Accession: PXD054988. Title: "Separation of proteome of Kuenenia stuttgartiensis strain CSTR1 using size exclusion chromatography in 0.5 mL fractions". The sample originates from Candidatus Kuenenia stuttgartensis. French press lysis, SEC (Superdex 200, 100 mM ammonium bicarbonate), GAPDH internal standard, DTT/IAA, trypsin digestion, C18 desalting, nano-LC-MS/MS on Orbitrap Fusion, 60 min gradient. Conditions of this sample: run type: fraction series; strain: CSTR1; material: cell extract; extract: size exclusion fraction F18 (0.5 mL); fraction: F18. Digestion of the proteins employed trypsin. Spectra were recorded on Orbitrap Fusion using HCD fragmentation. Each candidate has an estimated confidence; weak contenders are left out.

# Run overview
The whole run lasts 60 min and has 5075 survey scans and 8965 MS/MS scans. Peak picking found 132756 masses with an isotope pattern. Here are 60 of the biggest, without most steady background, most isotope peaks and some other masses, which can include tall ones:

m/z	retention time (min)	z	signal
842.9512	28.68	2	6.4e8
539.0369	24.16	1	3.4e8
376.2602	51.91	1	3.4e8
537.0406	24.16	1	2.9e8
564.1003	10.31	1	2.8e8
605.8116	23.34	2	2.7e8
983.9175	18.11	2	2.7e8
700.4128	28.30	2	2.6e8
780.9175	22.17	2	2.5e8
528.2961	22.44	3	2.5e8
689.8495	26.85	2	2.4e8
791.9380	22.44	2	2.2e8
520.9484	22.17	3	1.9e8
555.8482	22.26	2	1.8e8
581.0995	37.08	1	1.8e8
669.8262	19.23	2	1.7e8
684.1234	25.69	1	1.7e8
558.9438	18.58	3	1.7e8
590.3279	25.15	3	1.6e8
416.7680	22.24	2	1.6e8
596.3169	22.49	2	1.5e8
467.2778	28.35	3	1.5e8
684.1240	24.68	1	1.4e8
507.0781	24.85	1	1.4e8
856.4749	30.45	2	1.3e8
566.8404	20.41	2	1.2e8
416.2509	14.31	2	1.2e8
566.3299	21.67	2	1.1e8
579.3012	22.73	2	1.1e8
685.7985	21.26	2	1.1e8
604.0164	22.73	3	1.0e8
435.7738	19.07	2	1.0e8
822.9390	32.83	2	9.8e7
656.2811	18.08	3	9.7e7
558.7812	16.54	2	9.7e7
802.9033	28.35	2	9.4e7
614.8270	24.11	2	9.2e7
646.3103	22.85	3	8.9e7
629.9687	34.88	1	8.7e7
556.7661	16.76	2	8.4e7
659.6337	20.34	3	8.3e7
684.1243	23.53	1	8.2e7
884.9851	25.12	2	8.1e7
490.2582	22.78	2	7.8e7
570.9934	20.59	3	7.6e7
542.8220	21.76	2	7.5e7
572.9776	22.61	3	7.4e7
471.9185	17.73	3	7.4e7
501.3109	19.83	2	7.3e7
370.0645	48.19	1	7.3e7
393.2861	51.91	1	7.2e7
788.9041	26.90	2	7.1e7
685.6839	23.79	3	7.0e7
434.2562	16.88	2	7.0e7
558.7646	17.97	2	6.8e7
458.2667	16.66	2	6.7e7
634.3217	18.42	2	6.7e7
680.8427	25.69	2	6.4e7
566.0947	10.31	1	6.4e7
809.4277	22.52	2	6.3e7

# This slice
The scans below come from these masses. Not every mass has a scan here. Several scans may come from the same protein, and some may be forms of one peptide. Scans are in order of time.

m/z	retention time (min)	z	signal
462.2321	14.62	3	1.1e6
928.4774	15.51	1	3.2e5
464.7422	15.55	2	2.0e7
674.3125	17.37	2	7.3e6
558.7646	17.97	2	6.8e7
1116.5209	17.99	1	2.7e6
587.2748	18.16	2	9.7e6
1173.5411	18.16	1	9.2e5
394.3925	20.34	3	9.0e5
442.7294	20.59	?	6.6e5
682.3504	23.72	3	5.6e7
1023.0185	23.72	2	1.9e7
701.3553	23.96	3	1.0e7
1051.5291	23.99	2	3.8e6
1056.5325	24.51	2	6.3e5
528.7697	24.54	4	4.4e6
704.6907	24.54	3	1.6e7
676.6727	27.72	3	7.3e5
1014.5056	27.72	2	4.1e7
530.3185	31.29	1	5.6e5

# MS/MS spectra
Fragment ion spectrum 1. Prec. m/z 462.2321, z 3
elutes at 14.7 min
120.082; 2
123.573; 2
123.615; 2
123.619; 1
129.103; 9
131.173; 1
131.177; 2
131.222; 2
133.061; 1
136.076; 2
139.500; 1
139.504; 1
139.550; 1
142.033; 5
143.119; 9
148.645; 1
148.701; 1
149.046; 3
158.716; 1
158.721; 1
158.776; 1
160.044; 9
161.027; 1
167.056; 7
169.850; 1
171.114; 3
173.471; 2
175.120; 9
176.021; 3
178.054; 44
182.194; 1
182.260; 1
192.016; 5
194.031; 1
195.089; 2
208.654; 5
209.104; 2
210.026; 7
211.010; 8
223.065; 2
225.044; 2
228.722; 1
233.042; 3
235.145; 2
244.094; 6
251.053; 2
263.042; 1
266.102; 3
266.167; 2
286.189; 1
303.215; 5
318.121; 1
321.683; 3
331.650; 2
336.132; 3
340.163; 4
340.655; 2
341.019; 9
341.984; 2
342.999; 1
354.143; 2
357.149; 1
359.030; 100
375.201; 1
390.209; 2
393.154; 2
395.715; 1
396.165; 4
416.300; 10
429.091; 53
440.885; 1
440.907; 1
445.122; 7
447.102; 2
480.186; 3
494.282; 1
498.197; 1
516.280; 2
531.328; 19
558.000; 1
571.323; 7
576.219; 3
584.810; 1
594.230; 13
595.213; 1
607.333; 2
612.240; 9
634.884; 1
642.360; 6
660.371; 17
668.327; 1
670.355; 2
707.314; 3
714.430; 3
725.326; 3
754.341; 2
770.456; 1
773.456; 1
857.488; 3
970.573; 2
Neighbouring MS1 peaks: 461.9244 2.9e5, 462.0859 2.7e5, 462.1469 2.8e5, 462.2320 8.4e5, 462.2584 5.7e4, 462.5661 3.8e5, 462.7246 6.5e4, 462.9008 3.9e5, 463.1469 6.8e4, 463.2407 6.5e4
Annotated peaks:
- y1, 175.12
- y3^2, 208.65
- y4^2, 266.17
- y2-NH3, 286.19
- y2, 303.22
- y5-H2O^2, 321.68
- b3-H2O, 336.13
- b3, 354.14
- y10^3, 390.21
- b4-H2O, 393.15
- internal HGSN, 396.17
- y3, 416.30
- b5-H2O, 480.19
- b5, 498.20
- y9^2, 516.28
- y4, 531.33
- y10^2, 584.81
- b6-H2O, 594.23
- b6-NH3, 595.21
- b6, 612.24
- y5-H2O, 642.36
- y5, 660.37
- b7-H2O, 707.31
- b7, 725.33
- y6, 773.46
Candidates:
  ESHGSNIEDLKR | very strong, 99%

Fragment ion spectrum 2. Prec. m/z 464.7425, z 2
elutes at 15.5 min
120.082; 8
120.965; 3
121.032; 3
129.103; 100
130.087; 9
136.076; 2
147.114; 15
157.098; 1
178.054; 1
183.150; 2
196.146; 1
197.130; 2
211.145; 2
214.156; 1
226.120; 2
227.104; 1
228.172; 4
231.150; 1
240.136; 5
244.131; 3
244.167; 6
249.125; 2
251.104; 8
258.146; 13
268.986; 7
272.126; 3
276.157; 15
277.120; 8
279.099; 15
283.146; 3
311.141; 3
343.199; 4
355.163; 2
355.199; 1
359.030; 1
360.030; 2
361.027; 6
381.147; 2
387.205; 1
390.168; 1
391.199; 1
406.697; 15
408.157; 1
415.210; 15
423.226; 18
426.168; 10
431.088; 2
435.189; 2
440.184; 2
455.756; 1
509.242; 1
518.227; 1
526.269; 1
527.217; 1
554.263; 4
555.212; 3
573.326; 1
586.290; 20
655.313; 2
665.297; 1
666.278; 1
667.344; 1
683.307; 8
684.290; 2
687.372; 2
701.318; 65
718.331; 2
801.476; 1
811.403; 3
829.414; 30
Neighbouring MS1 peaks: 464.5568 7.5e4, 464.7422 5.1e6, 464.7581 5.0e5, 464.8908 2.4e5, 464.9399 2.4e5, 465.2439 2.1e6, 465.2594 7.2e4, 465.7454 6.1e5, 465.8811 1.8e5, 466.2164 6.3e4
Annotated peaks:
- imm(F), 120.08
- y1-H2O, 129.10
- y1-NH3, 130.09
- imm(Y), 136.08
- y1, 147.11
- b2-NH3, 211.15
- b2, 228.17
- internal KD, 244.13
- internal FE-CO, 249.13
- internal DY-CO, 251.10
- y2-H2O, 258.15
- y2, 276.16
- internal FE, 277.12
- internal DY, 279.10
- internal YF-CO, 283.15
- internal YF, 311.14
- b3, 343.20
- y6-NH3^2, 406.70
- y6^2, 415.21
- y3, 423.23
- internal DYF, 426.17
- internal YFE, 440.18
- internal KDYF, 554.26
- internal DYFE, 555.21
- y4, 586.29
- y5-H2O, 683.31
- y5-NH3, 684.29
- y5, 701.32
- y6-H2O, 811.40
- y6, 829.41
Candidates:
  VKDYFEK | very strong, 99%

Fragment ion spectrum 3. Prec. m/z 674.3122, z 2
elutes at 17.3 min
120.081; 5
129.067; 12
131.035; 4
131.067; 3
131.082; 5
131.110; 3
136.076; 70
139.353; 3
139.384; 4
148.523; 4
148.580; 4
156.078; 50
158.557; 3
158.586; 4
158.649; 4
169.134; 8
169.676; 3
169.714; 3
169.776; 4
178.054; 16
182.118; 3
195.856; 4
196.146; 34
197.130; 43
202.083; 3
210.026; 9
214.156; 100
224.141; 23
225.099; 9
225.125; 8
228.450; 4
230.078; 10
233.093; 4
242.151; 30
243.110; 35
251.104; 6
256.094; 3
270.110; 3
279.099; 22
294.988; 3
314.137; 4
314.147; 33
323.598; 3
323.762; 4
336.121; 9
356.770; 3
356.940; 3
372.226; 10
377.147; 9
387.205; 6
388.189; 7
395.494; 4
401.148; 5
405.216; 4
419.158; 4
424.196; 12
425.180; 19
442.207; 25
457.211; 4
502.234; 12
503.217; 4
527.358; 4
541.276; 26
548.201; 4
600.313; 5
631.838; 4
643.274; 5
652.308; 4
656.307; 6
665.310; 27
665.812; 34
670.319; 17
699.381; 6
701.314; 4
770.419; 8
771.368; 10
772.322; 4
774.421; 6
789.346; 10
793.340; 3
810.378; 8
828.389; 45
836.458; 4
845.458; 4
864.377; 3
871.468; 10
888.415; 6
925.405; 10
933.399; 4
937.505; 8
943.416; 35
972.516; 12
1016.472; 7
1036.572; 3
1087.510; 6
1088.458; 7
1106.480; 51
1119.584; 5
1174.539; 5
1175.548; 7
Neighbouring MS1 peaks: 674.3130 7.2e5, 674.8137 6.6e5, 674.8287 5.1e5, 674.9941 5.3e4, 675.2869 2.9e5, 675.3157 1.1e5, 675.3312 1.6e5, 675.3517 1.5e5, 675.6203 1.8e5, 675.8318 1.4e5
Annotated peaks:
- imm(Y), 136.08
- y1, 156.08
- a2, 214.16
- b2-H2O, 224.14
- y2-H2O, 225.10
- b2-NH3, 225.13
- b2, 242.15
- y2, 243.11
- internal YD-CO, 251.10
- internal YD, 279.10
- y3, 314.15
- internal YDG, 336.12
- b3-H2O, 387.21
- b3-NH3, 388.19
- b3, 405.22
- y4-H2O, 424.20
- y4-NH3, 425.18
- y4, 442.21
- b4-H2O, 502.23
- b4-NH3, 503.22
- y5, 541.28
- y6-H2O, 652.31
- precursor-H2O^2, 665.31
- precursor-H2O^2+i, 665.81
- y6, 670.32
- y7, 771.37
- b7-H2O, 789.35
- y8-H2O, 810.38
- y8, 828.39
- b8-H2O, 888.42
- y9-H2O, 925.41
- y9, 943.42
- b9-H2O, 1016.47
- b10-H2O, 1087.51
- y10, 1106.48
- b11-H2O, 1174.54
- b11-H2O+i, 1175.55
Candidates:
  QIYDGTEVQASH | very strong, 99%

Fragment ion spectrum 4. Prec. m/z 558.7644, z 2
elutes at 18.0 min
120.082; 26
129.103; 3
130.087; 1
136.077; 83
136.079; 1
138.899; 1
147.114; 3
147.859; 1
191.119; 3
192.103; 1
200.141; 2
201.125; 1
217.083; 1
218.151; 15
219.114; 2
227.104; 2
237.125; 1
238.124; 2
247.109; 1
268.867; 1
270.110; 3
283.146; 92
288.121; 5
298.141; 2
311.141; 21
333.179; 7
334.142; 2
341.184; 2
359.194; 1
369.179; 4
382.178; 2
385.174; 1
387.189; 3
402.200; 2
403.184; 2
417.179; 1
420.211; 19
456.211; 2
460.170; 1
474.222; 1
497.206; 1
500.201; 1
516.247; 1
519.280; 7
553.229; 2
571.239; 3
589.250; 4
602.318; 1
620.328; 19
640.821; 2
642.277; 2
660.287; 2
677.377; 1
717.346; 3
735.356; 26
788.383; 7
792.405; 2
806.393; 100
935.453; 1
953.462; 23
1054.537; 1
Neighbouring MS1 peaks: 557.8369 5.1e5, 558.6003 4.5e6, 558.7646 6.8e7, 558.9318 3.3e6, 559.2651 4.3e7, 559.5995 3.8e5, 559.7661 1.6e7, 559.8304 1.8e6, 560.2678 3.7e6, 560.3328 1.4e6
Annotated peaks:
- imm(F), 120.08
- y1-H2O, 129.10
- y1-NH3, 130.09
- imm(Y), 136.08
- y1, 147.11
- internal FA-CO, 191.12
- y2-H2O, 200.14
- y2-NH3, 201.13
- internal DT, 217.08
- y2, 218.15
- internal FA, 219.11
- internal ADT-H2O, 270.11
- a2, 283.15
- internal ADT, 288.12
- b2, 311.14
- y3, 333.18
- internal FAD, 334.14
- b3, 382.18
- internal ADTV, 387.19
- y4-H2O, 402.20
- y4-NH3, 403.18
- y4, 420.21
- b4, 497.21
- y5, 519.28
- y6-H2O, 602.32
- y6, 620.33
- y7-H2O, 717.35
- y7, 735.36
- y8-H2O, 788.38
- y8, 806.39
- y9-H2O, 935.45
- y9, 953.46
Candidates:
  YFADTVSDAK | very strong, 99%

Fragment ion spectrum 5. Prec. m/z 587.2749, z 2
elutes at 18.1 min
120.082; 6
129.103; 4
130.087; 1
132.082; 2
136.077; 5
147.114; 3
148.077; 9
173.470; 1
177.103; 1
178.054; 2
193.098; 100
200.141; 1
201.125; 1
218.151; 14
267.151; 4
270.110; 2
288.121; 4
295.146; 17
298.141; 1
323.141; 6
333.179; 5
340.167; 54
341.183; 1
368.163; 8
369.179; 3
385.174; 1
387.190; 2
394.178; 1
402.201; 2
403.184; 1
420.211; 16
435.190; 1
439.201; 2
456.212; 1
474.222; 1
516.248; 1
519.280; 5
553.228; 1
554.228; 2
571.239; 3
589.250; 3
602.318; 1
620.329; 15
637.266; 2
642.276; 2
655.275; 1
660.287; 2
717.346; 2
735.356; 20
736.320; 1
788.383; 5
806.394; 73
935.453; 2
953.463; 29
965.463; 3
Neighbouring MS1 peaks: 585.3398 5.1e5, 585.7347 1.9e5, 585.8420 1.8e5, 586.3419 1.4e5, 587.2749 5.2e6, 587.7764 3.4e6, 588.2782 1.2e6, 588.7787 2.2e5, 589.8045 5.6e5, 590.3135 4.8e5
Compared with scan 4, this peptide measures about 57.02 Da heavier. Recurring here: scan 4's y2, y3, y4, y5, y6, y7, y8 and y9. Shifted by that mass: scan 4's b2 to 368.16, b3 to 439.20, b4 to 554.23.
Annotated peaks:
- imm(F), 120.08
- y1-H2O, 129.10
- y1-NH3, 130.09
- imm(Y), 136.08
- y1, 147.11
- a1, 193.10
- y2-H2O, 200.14
- y2-NH3, 201.13
- y2, 218.15
- internal ADT-H2O, 270.11
- internal ADT, 288.12
- y3, 333.18
- a2, 340.17
- b2, 368.16
- internal ADTV, 387.19
- y4-H2O, 402.20
- y4-NH3, 403.18
- y4, 420.21
- internal FADT, 435.19
- b3, 439.20
- y5, 519.28
- b4, 554.23
- y6-H2O, 602.32
- y6, 620.33
- b5-H2O, 637.27
- b5, 655.28
- y7-H2O, 717.35
- y7, 735.36
- y8-H2O, 788.38
- y8, 806.39
- y9-H2O, 935.45
- y9, 953.46
Candidates:
  [+57.0215]-YFADTVSDAK | strong, 85%

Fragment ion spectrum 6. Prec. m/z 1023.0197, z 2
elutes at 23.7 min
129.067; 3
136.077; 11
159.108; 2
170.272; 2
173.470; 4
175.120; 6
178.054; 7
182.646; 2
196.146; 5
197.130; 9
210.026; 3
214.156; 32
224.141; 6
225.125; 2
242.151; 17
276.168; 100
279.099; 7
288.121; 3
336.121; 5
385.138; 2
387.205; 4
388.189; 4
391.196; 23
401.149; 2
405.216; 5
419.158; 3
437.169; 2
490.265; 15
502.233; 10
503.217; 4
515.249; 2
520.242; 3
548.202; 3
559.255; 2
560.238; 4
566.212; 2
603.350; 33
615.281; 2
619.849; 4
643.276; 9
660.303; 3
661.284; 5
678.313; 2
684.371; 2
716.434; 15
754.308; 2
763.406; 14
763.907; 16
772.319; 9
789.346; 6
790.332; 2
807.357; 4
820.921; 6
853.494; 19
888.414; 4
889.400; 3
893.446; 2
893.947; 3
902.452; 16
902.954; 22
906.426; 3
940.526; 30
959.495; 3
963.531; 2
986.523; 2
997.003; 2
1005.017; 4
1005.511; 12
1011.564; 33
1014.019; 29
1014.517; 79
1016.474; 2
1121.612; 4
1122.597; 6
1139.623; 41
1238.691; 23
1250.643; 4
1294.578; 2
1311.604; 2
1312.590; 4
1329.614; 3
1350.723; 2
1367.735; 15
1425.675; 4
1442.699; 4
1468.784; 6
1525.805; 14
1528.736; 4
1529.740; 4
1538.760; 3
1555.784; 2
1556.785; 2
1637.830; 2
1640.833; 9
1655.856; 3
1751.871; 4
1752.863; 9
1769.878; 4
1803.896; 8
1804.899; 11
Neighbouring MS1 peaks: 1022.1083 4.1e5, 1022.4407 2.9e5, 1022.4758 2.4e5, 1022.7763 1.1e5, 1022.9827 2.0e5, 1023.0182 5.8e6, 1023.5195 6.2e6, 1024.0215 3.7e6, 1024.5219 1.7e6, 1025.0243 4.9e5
Against scan 3, the neutral mass is about 697.41 Da heavier. Recurring here: that scan's b2 and b3. Shifted by that mass: that scan's y1 to 853.49 (y7 here), y2 to 940.53 (y8 here), y3 to 1011.56 (y9 here), y4 to 1139.62 (y10 here), y5 to 1238.69 (y11 here).
Annotated peaks:
- imm(Y), 136.08
- y1, 175.12
- a2, 214.16
- b2-H2O, 224.14
- b2-NH3, 225.13
- b2, 242.15
- y2, 276.17
- internal YD, 279.10
- internal GTE, 288.12
- internal YDG, 336.12
- b3-H2O, 387.21
- b3-NH3, 388.19
- y3, 391.20
- b3, 405.22
- internal YDGT, 437.17
- y4, 490.27
- b4-H2O, 502.23
- b4-NH3, 503.22
- b4, 520.24
- b5-H2O, 559.26
- b5-NH3, 560.24
- y5, 603.35
- y11^2, 619.85
- b6-H2O, 660.30
- b6-NH3, 661.28
- b6, 678.31
- y12^2, 684.37
- y6, 716.43
- y14^2, 763.41
- y14^2+i, 763.91
- b7-H2O, 789.35
- b7-NH3, 790.33
- b7, 807.36
- y15^2, 820.92
- y7, 853.49
- b8-H2O, 888.41
- b8-NH3, 889.40
- y16-H2O^2, 893.45
- y16-NH3^2, 893.95
- y16^2, 902.45
- y16^2+i, 902.95
- b8, 906.43
- y8, 940.53
- y9, 1011.56
- precursor-H2O^2, 1014.02
- precursor-NH3^2, 1014.52
- b9-H2O, 1016.47
- y10-H2O, 1121.61
- y10-NH3, 1122.60
- y10, 1139.62
- y11, 1238.69
- b12-H2O, 1311.60
- b12-NH3, 1312.59
- b12, 1329.61
- y12, 1367.74
- b13-NH3, 1425.68
- b13, 1442.70
- y13, 1468.78
- y14, 1525.81
- b14-NH3, 1538.76
- b14, 1555.78
- b14+i, 1556.79
- b15-NH3, 1637.83
- y15, 1640.83
- b16-H2O, 1751.87
- b16-NH3, 1752.86
- b16, 1769.88
- y16, 1803.90
- y16+i, 1804.90
Candidates:
  QIYDGTEVQASHILVDTR | very strong, 99%

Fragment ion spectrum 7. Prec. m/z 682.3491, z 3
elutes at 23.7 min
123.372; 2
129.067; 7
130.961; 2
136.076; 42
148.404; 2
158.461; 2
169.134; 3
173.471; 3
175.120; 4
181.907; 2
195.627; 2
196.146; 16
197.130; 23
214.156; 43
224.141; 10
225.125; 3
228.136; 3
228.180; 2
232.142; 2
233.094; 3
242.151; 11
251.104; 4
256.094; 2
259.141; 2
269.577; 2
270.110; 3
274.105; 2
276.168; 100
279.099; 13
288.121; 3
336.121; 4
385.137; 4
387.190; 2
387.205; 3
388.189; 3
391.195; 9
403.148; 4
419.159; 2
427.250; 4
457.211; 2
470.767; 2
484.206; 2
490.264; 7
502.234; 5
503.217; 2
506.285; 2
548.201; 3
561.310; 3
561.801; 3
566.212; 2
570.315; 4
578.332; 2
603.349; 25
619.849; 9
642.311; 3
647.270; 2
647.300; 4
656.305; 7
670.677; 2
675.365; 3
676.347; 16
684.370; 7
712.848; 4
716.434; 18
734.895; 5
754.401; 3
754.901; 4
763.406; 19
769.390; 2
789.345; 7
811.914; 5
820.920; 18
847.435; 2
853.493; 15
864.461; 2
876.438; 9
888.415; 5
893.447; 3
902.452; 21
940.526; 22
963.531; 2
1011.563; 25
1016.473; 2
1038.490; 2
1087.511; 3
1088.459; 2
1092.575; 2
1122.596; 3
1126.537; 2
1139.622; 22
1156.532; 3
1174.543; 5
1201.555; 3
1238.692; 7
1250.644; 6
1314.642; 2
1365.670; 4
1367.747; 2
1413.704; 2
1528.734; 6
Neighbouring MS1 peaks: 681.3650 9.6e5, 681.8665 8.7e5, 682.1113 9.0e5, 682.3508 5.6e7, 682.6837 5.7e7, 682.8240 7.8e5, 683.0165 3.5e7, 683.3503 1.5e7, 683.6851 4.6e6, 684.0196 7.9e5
The same neutral mass as scan 6, at another charge and at about the same time. Shared peaks include scan 6's y10, y11, y11^2, y12, y12^2, y14^2, y15^2 and y16^2.
Annotated peaks:
- imm(Y), 136.08
- y1, 175.12
- a2, 214.16
- b2-H2O, 224.14
- b2-NH3, 225.13
- internal VQ, 228.14
- b2, 242.15
- internal YD-CO, 251.10
- internal DGT-H2O, 256.09
- y2-NH3, 259.14
- internal GTE-H2O, 270.11
- internal DGT, 274.11
- y2, 276.17
- internal YD, 279.10
- internal GTE, 288.12
- internal YDG, 336.12
- internal GTEV, 387.19
- b3-H2O, 387.21
- b3-NH3, 388.19
- y3, 391.20
- internal DGTE, 403.15
- y7^2, 427.25
- y8^2, 470.77
- y4, 490.26
- b4-H2O, 502.23
- b4-NH3, 503.22
- y9^2, 506.29
- y10-H2O^2, 561.31
- y10-NH3^2, 561.80
- y10^2, 570.32
- y5, 603.35
- y11^2, 619.85
- b12-H2O^2, 656.31
- y12-H2O^2, 675.37
- precursor-H2O^3, 676.35
- y12^2, 684.37
- b13-H2O^2, 712.85
- y6, 716.43
- y13^2, 734.90
- y14-H2O^2, 754.40
- y14-H2O^2+i, 754.90
- y14^2, 763.41
- b14-H2O^2, 769.39
- b7-H2O, 789.35
- y15-H2O^2, 811.91
- y15^2, 820.92
- y7, 853.49
- b16-H2O^2, 876.44
- b8-H2O, 888.42
- y16-H2O^2, 893.45
- y16^2, 902.45
- y8, 940.53
- y9, 1011.56
- b9-H2O, 1016.47
- b10-H2O, 1087.51
- y10-NH3, 1122.60
- y10, 1139.62
- b11-H2O, 1174.54
- y11, 1238.69
- y12, 1367.75
Candidates:
  QIYDGTEVQASHILVDTR | very strong, 99%

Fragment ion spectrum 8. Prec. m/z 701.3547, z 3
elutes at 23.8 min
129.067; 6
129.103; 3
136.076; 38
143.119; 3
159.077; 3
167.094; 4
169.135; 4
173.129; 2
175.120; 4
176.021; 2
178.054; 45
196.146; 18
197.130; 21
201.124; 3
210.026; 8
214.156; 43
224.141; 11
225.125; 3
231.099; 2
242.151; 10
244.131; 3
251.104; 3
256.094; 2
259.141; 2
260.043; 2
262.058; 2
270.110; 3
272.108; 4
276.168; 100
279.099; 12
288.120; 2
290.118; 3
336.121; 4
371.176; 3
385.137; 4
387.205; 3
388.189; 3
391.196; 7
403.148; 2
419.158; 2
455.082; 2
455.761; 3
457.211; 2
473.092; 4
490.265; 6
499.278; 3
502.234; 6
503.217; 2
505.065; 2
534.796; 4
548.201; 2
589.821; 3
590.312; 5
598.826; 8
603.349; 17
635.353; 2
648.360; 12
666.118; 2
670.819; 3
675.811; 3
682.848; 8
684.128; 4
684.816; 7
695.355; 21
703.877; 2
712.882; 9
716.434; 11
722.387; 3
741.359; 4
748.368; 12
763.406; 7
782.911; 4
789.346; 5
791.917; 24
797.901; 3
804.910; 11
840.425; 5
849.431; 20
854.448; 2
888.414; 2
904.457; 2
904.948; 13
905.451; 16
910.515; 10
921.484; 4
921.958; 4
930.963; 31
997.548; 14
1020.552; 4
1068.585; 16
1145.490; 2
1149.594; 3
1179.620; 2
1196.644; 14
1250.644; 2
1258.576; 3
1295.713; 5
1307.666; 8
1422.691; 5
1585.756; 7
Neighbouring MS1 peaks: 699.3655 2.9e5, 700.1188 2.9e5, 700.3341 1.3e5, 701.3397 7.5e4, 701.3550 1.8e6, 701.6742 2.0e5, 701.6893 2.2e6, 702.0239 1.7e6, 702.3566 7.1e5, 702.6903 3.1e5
Compared with scan 7, this peptide measures about 57.02 Da heavier. The peaks in common include scan 7's b2, y1, y2, y3, y4, y5 and y6. Moved by the same mass, divided by the ion's charge: scan 7's y7 to 910.52, y7^2 to 455.76, y8 to 997.55, y8^2 to 499.28, y9 to 1068.59.
Annotated peaks:
- imm(Y), 136.08
- internal GT, 159.08
- y1, 175.12
- a2, 214.16
- b2-H2O, 224.14
- b2-NH3, 225.13
- internal TE, 231.10
- b2, 242.15
- internal YD-CO, 251.10
- y2-NH3, 259.14
- internal GTE-H2O, 270.11
- y2, 276.17
- internal YD, 279.10
- internal GTE, 288.12
- internal YDG, 336.12
- b3-H2O, 387.21
- b3-NH3, 388.19
- y3, 391.20
- internal DGTE, 403.15
- y7^2, 455.76
- y4, 490.27
- y8^2, 499.28
- b4-H2O, 502.23
- b4-NH3, 503.22
- y9^2, 534.80
- y10-H2O^2, 589.82
- y10-NH3^2, 590.31
- y10^2, 598.83
- y5, 603.35
- y11^2, 648.36
- b12-H2O^2, 684.82
- precursor-H2O^3, 695.36
- y12-H2O^2, 703.88
- y12^2, 712.88
- y6, 716.43
- b13-H2O^2, 741.36
- y13^2, 763.41
- y14-H2O^2, 782.91
- b7-H2O, 789.35
- y14^2, 791.92
- b14-H2O^2, 797.90
- y15-H2O^2, 840.43
- y15^2, 849.43
- b8-H2O, 888.41
- b16-H2O^2, 904.95
- b16-H2O^2+i, 905.45
- y7, 910.52
- y16-H2O^2, 921.96
- y16^2, 930.96
- y8, 997.55
- y9, 1068.59
- y10-NH3, 1179.62
- y10, 1196.64
- y11, 1295.71
Candidates:
  QIYDGTEVQASH[+57.0215]ILVDTR | strong, 90%

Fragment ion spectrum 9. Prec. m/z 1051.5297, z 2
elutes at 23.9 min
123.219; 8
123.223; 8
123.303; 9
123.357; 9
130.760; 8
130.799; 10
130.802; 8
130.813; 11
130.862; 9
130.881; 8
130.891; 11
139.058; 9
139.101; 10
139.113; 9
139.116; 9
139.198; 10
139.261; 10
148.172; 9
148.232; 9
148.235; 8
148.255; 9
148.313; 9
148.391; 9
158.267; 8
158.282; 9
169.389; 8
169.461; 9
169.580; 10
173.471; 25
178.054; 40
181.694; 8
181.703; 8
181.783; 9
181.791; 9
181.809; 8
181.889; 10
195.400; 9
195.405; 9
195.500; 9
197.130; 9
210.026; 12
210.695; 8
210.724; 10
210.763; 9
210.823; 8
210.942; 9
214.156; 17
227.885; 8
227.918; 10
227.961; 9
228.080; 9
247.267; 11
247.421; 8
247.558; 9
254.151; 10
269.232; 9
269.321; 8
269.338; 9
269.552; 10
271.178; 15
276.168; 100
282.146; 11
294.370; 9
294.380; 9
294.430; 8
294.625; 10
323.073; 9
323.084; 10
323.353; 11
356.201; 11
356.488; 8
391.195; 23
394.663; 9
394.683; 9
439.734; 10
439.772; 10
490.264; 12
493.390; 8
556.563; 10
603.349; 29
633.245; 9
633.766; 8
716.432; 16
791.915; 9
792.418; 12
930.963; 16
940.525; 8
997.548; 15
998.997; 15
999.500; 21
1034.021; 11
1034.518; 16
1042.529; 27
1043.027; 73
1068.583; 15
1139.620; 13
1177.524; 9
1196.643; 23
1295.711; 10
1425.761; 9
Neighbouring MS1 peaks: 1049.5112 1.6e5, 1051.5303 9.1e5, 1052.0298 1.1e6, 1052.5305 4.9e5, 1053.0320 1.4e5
The same neutral mass as scan 8, in a different charge state and at about the same time. The peaks in common include scan 8's y5, y6, y8, y9, y10, y11, y14^2 and y16^2.
Annotated peaks:
- a2, 214.16
- y2, 276.17
- y3, 391.20
- y4, 490.26
- y5, 603.35
- y6, 716.43
- y14^2, 791.92
- y14^2+i, 792.42
- y16^2, 930.96
- y8, 997.55
- precursor-H2O^2, 1042.53
- precursor-NH3^2, 1043.03
- y9, 1068.58
- y10, 1196.64
- y11, 1295.71
Candidates:
  QIYDGTEVQASH[+57.0215]ILVDTR | moderate, 70%

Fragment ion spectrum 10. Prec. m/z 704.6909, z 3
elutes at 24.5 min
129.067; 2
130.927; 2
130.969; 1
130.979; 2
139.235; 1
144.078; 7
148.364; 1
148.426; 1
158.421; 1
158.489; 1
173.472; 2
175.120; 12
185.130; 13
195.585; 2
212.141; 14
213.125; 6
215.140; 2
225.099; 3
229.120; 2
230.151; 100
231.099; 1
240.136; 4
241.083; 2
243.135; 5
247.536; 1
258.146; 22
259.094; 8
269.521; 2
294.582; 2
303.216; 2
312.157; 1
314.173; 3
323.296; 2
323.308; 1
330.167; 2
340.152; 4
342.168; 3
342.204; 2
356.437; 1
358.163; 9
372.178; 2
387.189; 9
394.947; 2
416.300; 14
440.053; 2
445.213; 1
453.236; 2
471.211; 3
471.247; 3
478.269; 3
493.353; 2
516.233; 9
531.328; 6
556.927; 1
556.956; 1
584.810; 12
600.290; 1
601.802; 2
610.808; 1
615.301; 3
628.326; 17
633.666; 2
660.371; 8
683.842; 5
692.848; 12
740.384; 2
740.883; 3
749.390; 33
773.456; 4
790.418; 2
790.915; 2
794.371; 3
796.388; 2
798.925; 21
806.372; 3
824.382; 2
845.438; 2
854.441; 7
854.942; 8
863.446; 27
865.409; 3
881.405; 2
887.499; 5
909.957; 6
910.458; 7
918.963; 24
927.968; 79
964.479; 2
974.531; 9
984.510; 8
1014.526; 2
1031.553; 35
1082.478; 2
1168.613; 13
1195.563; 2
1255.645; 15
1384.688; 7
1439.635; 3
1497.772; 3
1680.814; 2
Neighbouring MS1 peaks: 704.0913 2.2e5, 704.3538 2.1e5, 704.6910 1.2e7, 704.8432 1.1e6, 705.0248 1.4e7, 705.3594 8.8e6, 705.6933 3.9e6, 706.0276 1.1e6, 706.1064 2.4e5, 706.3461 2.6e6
Relative to scan 1, the neutral mass is about 727.38 Da heavier. Recurring here: scan 1's y1, y2, y3, y4, y5, y6 and y10^2.
Annotated peaks:
- y1, 175.12
- internal LE-CO, 215.14
- internal SH, 225.10
- internal EV, 229.12
- a2, 230.15
- internal EE-CO, 231.10
- b2-H2O, 240.14
- internal EE-H2O, 241.08
- internal LE, 243.14
- b2, 258.15
- internal EE, 259.09
- y2, 303.22
- internal LES-H2O, 312.16
- internal LES, 330.17
- internal EEV-H2O, 340.15
- internal EVL, 342.20
- internal EEV, 358.16
- internal LEE, 372.18
- b3, 387.19
- y3, 416.30
- internal LEEV, 471.25
- b4, 516.23
- y4, 531.33
- y10^2, 584.81
- b5, 615.30
- y11^2, 628.33
- y5, 660.37
- y12-H2O^2, 683.84
- y12^2, 692.85
- y13-H2O^2, 740.38
- y13-NH3^2, 740.88
- y13^2, 749.39
- y6, 773.46
- y14-NH3^2, 790.42
- y14-NH3^2+i, 790.92
- y14^2, 798.93
- y15-H2O^2, 854.44
- y15-H2O^2+i, 854.94
- y15^2, 863.45
- y7, 887.50
- y16-H2O^2, 918.96
- y16^2, 927.97
- y8, 974.53
- y17^2, 984.51
- y9-NH3, 1014.53
- y9, 1031.55
- y10, 1168.61
- y11, 1255.65
- y12, 1384.69
- y13, 1497.77
Candidates:
  [+57.0215]-SLEEVLESHGSNIEDLKR | strong, 85%

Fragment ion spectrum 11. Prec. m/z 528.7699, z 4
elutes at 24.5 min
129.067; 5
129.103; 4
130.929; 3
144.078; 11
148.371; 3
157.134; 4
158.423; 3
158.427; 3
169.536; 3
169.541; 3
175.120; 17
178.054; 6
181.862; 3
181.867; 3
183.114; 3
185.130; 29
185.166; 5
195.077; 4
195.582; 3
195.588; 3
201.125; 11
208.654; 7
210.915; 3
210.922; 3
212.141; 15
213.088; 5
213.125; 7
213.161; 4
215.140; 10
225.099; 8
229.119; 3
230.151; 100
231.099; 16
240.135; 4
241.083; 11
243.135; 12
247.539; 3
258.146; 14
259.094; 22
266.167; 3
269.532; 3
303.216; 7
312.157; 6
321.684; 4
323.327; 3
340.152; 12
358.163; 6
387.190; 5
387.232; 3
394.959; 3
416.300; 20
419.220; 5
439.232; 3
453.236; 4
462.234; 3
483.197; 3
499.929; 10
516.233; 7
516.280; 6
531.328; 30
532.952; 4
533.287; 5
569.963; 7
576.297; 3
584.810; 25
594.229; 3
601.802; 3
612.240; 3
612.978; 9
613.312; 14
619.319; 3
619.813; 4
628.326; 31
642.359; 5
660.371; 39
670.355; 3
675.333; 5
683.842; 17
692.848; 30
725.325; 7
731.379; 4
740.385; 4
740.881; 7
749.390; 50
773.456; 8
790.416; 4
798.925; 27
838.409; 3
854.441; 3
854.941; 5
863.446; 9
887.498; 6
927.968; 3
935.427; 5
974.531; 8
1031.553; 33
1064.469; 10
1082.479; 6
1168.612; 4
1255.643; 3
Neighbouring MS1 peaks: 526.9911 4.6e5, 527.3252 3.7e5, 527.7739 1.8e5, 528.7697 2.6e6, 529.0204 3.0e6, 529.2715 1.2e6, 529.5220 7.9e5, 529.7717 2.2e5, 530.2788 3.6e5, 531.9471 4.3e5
The same neutral mass as scan 10, in a different charge state and at about the same time. Recurring here: that scan's y10^2, y11, y11^2, y12^2, y13^2, y14^2, y15^2 and y16^2.
Annotated peaks:
- y1, 175.12
- internal VL-CO, 185.17
- internal EV-CO, 201.13
- y3^2, 208.65
- internal VL, 213.16
- internal LE-CO, 215.14
- internal SH, 225.10
- internal EV, 229.12
- a2, 230.15
- internal EE-CO, 231.10
- b2-H2O, 240.14
- internal EE-H2O, 241.08
- internal LE, 243.14
- b2, 258.15
- internal EE, 259.09
- y4^2, 266.17
- y2, 303.22
- y5-H2O^2, 321.68
- internal EEV-H2O, 340.15
- internal EEV, 358.16
- b3, 387.19
- y6^2, 387.23
- y3, 416.30
- y11^3, 419.22
- y12^3, 462.23
- y13^3, 499.93
- b4, 516.23
- y9^2, 516.28
- y4, 531.33
- y14^3, 532.95
- y14^3+i, 533.29
- y10-NH3^2, 576.30
- y10^2, 584.81
- y11-H2O^2, 619.32
- y11-NH3^2, 619.81
- y11^2, 628.33
- y5-H2O, 642.36
- y5, 660.37
- y12-H2O^2, 683.84
- y12^2, 692.85
- y13-H2O^2, 740.39
- y13-NH3^2, 740.88
- y13^2, 749.39
- y6, 773.46
- y14-NH3^2, 790.42
- y14^2, 798.93
- y15-H2O^2, 854.44
- y15-NH3^2, 854.94
- y15^2, 863.45
- y7, 887.50
- y16^2, 927.97
- y8, 974.53
- y9, 1031.55
- y10, 1168.61
- y11, 1255.64
Candidates:
  [+57.0215]-SLEEVLESHGSNIEDLKR | weak, 60%

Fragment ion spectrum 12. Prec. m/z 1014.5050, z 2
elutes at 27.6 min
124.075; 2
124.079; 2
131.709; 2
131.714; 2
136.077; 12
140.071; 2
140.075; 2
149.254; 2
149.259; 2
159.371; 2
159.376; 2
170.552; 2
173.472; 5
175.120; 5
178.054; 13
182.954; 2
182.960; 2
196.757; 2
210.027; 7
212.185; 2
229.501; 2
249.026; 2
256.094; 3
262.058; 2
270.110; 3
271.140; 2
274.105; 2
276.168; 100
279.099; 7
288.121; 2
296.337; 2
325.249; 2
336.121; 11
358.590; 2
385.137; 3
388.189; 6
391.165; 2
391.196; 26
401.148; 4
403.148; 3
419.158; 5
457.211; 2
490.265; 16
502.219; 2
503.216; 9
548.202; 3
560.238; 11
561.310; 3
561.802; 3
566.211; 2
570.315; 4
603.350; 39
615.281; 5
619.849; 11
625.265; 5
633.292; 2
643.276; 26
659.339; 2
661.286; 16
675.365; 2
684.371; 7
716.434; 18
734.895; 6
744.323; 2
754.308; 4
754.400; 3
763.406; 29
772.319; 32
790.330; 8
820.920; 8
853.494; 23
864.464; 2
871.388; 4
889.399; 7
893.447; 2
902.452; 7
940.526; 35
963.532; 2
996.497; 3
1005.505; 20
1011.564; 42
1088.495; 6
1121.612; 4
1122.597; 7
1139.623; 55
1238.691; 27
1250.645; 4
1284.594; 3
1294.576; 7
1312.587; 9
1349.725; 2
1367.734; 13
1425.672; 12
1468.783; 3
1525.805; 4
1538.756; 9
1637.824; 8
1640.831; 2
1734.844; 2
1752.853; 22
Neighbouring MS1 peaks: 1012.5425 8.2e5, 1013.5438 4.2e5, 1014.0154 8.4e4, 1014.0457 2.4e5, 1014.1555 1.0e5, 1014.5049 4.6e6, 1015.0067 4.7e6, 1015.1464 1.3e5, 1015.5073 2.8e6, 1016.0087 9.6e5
Against scan 6, the neutral mass is about 17.03 Da lighter. Recurring here: that scan's y12, y12^2, y13, y14, y14^2, y15, y15^2 and y16^2. Moved by the same mass: that scan's b3 to 388.19, b4 to 503.22, b6 to 661.29, b7 to 790.33, b8 to 889.40.
Annotated peaks:
- imm(Y), 136.08
- y1, 175.12
- internal DGT-H2O, 256.09
- internal GTE-H2O, 270.11
- internal DGT, 274.11
- y2, 276.17
- internal YD, 279.10
- internal GTE, 288.12
- internal YDG, 336.12
- b3, 388.19
- y3, 391.20
- internal DGTE, 403.15
- y4, 490.27
- b4, 503.22
- b5, 560.24
- y10-H2O^2, 561.31
- y10-NH3^2, 561.80
- y10^2, 570.32
- y5, 603.35
- y11^2, 619.85
- a6, 633.29
- b6-H2O, 643.28
- b6, 661.29
- y12-H2O^2, 675.37
- y12^2, 684.37
- y6, 716.43
- y13^2, 734.90
- y14-H2O^2, 754.40
- y14^2, 763.41
- b7-H2O, 772.32
- b7, 790.33
- y15^2, 820.92
- y7, 853.49
- b8-H2O, 871.39
- b8, 889.40
- y16-H2O^2, 893.45
- y16^2, 902.45
- y8, 940.53
- precursor-H2O^2, 1005.51
- y9, 1011.56
- b10, 1088.50
- y10-H2O, 1121.61
- y10-NH3, 1122.60
- y10, 1139.62
- y11, 1238.69
- a12, 1284.59
- b12-H2O, 1294.58
- b12, 1312.59
- y12-H2O, 1349.73
- y12, 1367.73
- b13, 1425.67
- y13, 1468.78
- y14, 1525.81
- b14, 1538.76
- b15, 1637.82
- y15, 1640.83
- b16-H2O, 1734.84
- b16, 1752.85
Candidates:
  [-17.0265]-QIYDGTEVQASHILVDTR | very strong, 99%

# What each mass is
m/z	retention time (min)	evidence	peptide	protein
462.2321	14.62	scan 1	ESHGSNIEDLKR	surA
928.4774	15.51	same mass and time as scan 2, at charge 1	VKDYFEK	surA
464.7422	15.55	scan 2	VKDYFEK	surA
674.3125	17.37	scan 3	QIYDGTEVQASH	surA
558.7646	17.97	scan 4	YFADTVSDAK	surA
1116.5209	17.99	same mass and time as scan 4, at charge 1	YFADTVSDAK	surA
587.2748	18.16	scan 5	[+57.0215]-YFADTVSDAK	surA
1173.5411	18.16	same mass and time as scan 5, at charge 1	[+57.0215]-YFADTVSDAK	surA
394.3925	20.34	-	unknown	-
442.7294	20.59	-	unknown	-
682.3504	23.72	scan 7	QIYDGTEVQASHILVDTR	surA
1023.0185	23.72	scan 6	QIYDGTEVQASHILVDTR	surA
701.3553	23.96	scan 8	QIYDGTEVQASH[+57.0215]ILVDTR	surA
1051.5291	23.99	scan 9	QIYDGTEVQASH[+57.0215]ILVDTR (uncertain)	surA, if the peptide is right
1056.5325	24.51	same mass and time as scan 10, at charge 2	[+57.0215]-SLEEVLESHGSNIEDLKR	surA
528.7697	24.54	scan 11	[+57.0215]-SLEEVLESHGSNIEDLKR (uncertain)	surA, if the peptide is right
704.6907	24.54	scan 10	[+57.0215]-SLEEVLESHGSNIEDLKR	surA
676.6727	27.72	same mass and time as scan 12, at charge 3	[-17.0265]-QIYDGTEVQASHILVDTR	surA
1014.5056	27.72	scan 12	[-17.0265]-QIYDGTEVQASHILVDTR	surA
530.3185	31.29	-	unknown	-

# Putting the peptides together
- Scans 1, 2, 3, 4, 5, 6, 7, 8, 10 and 12: 6 peptides of peptidylprolyl isomerase (surA, Q1PW67, Kuenenia stuttgartiensis). These scans cover residues 138-155, 166-182 and 185-202 of its 333 residues. Scans 9 and 11 may belong here too.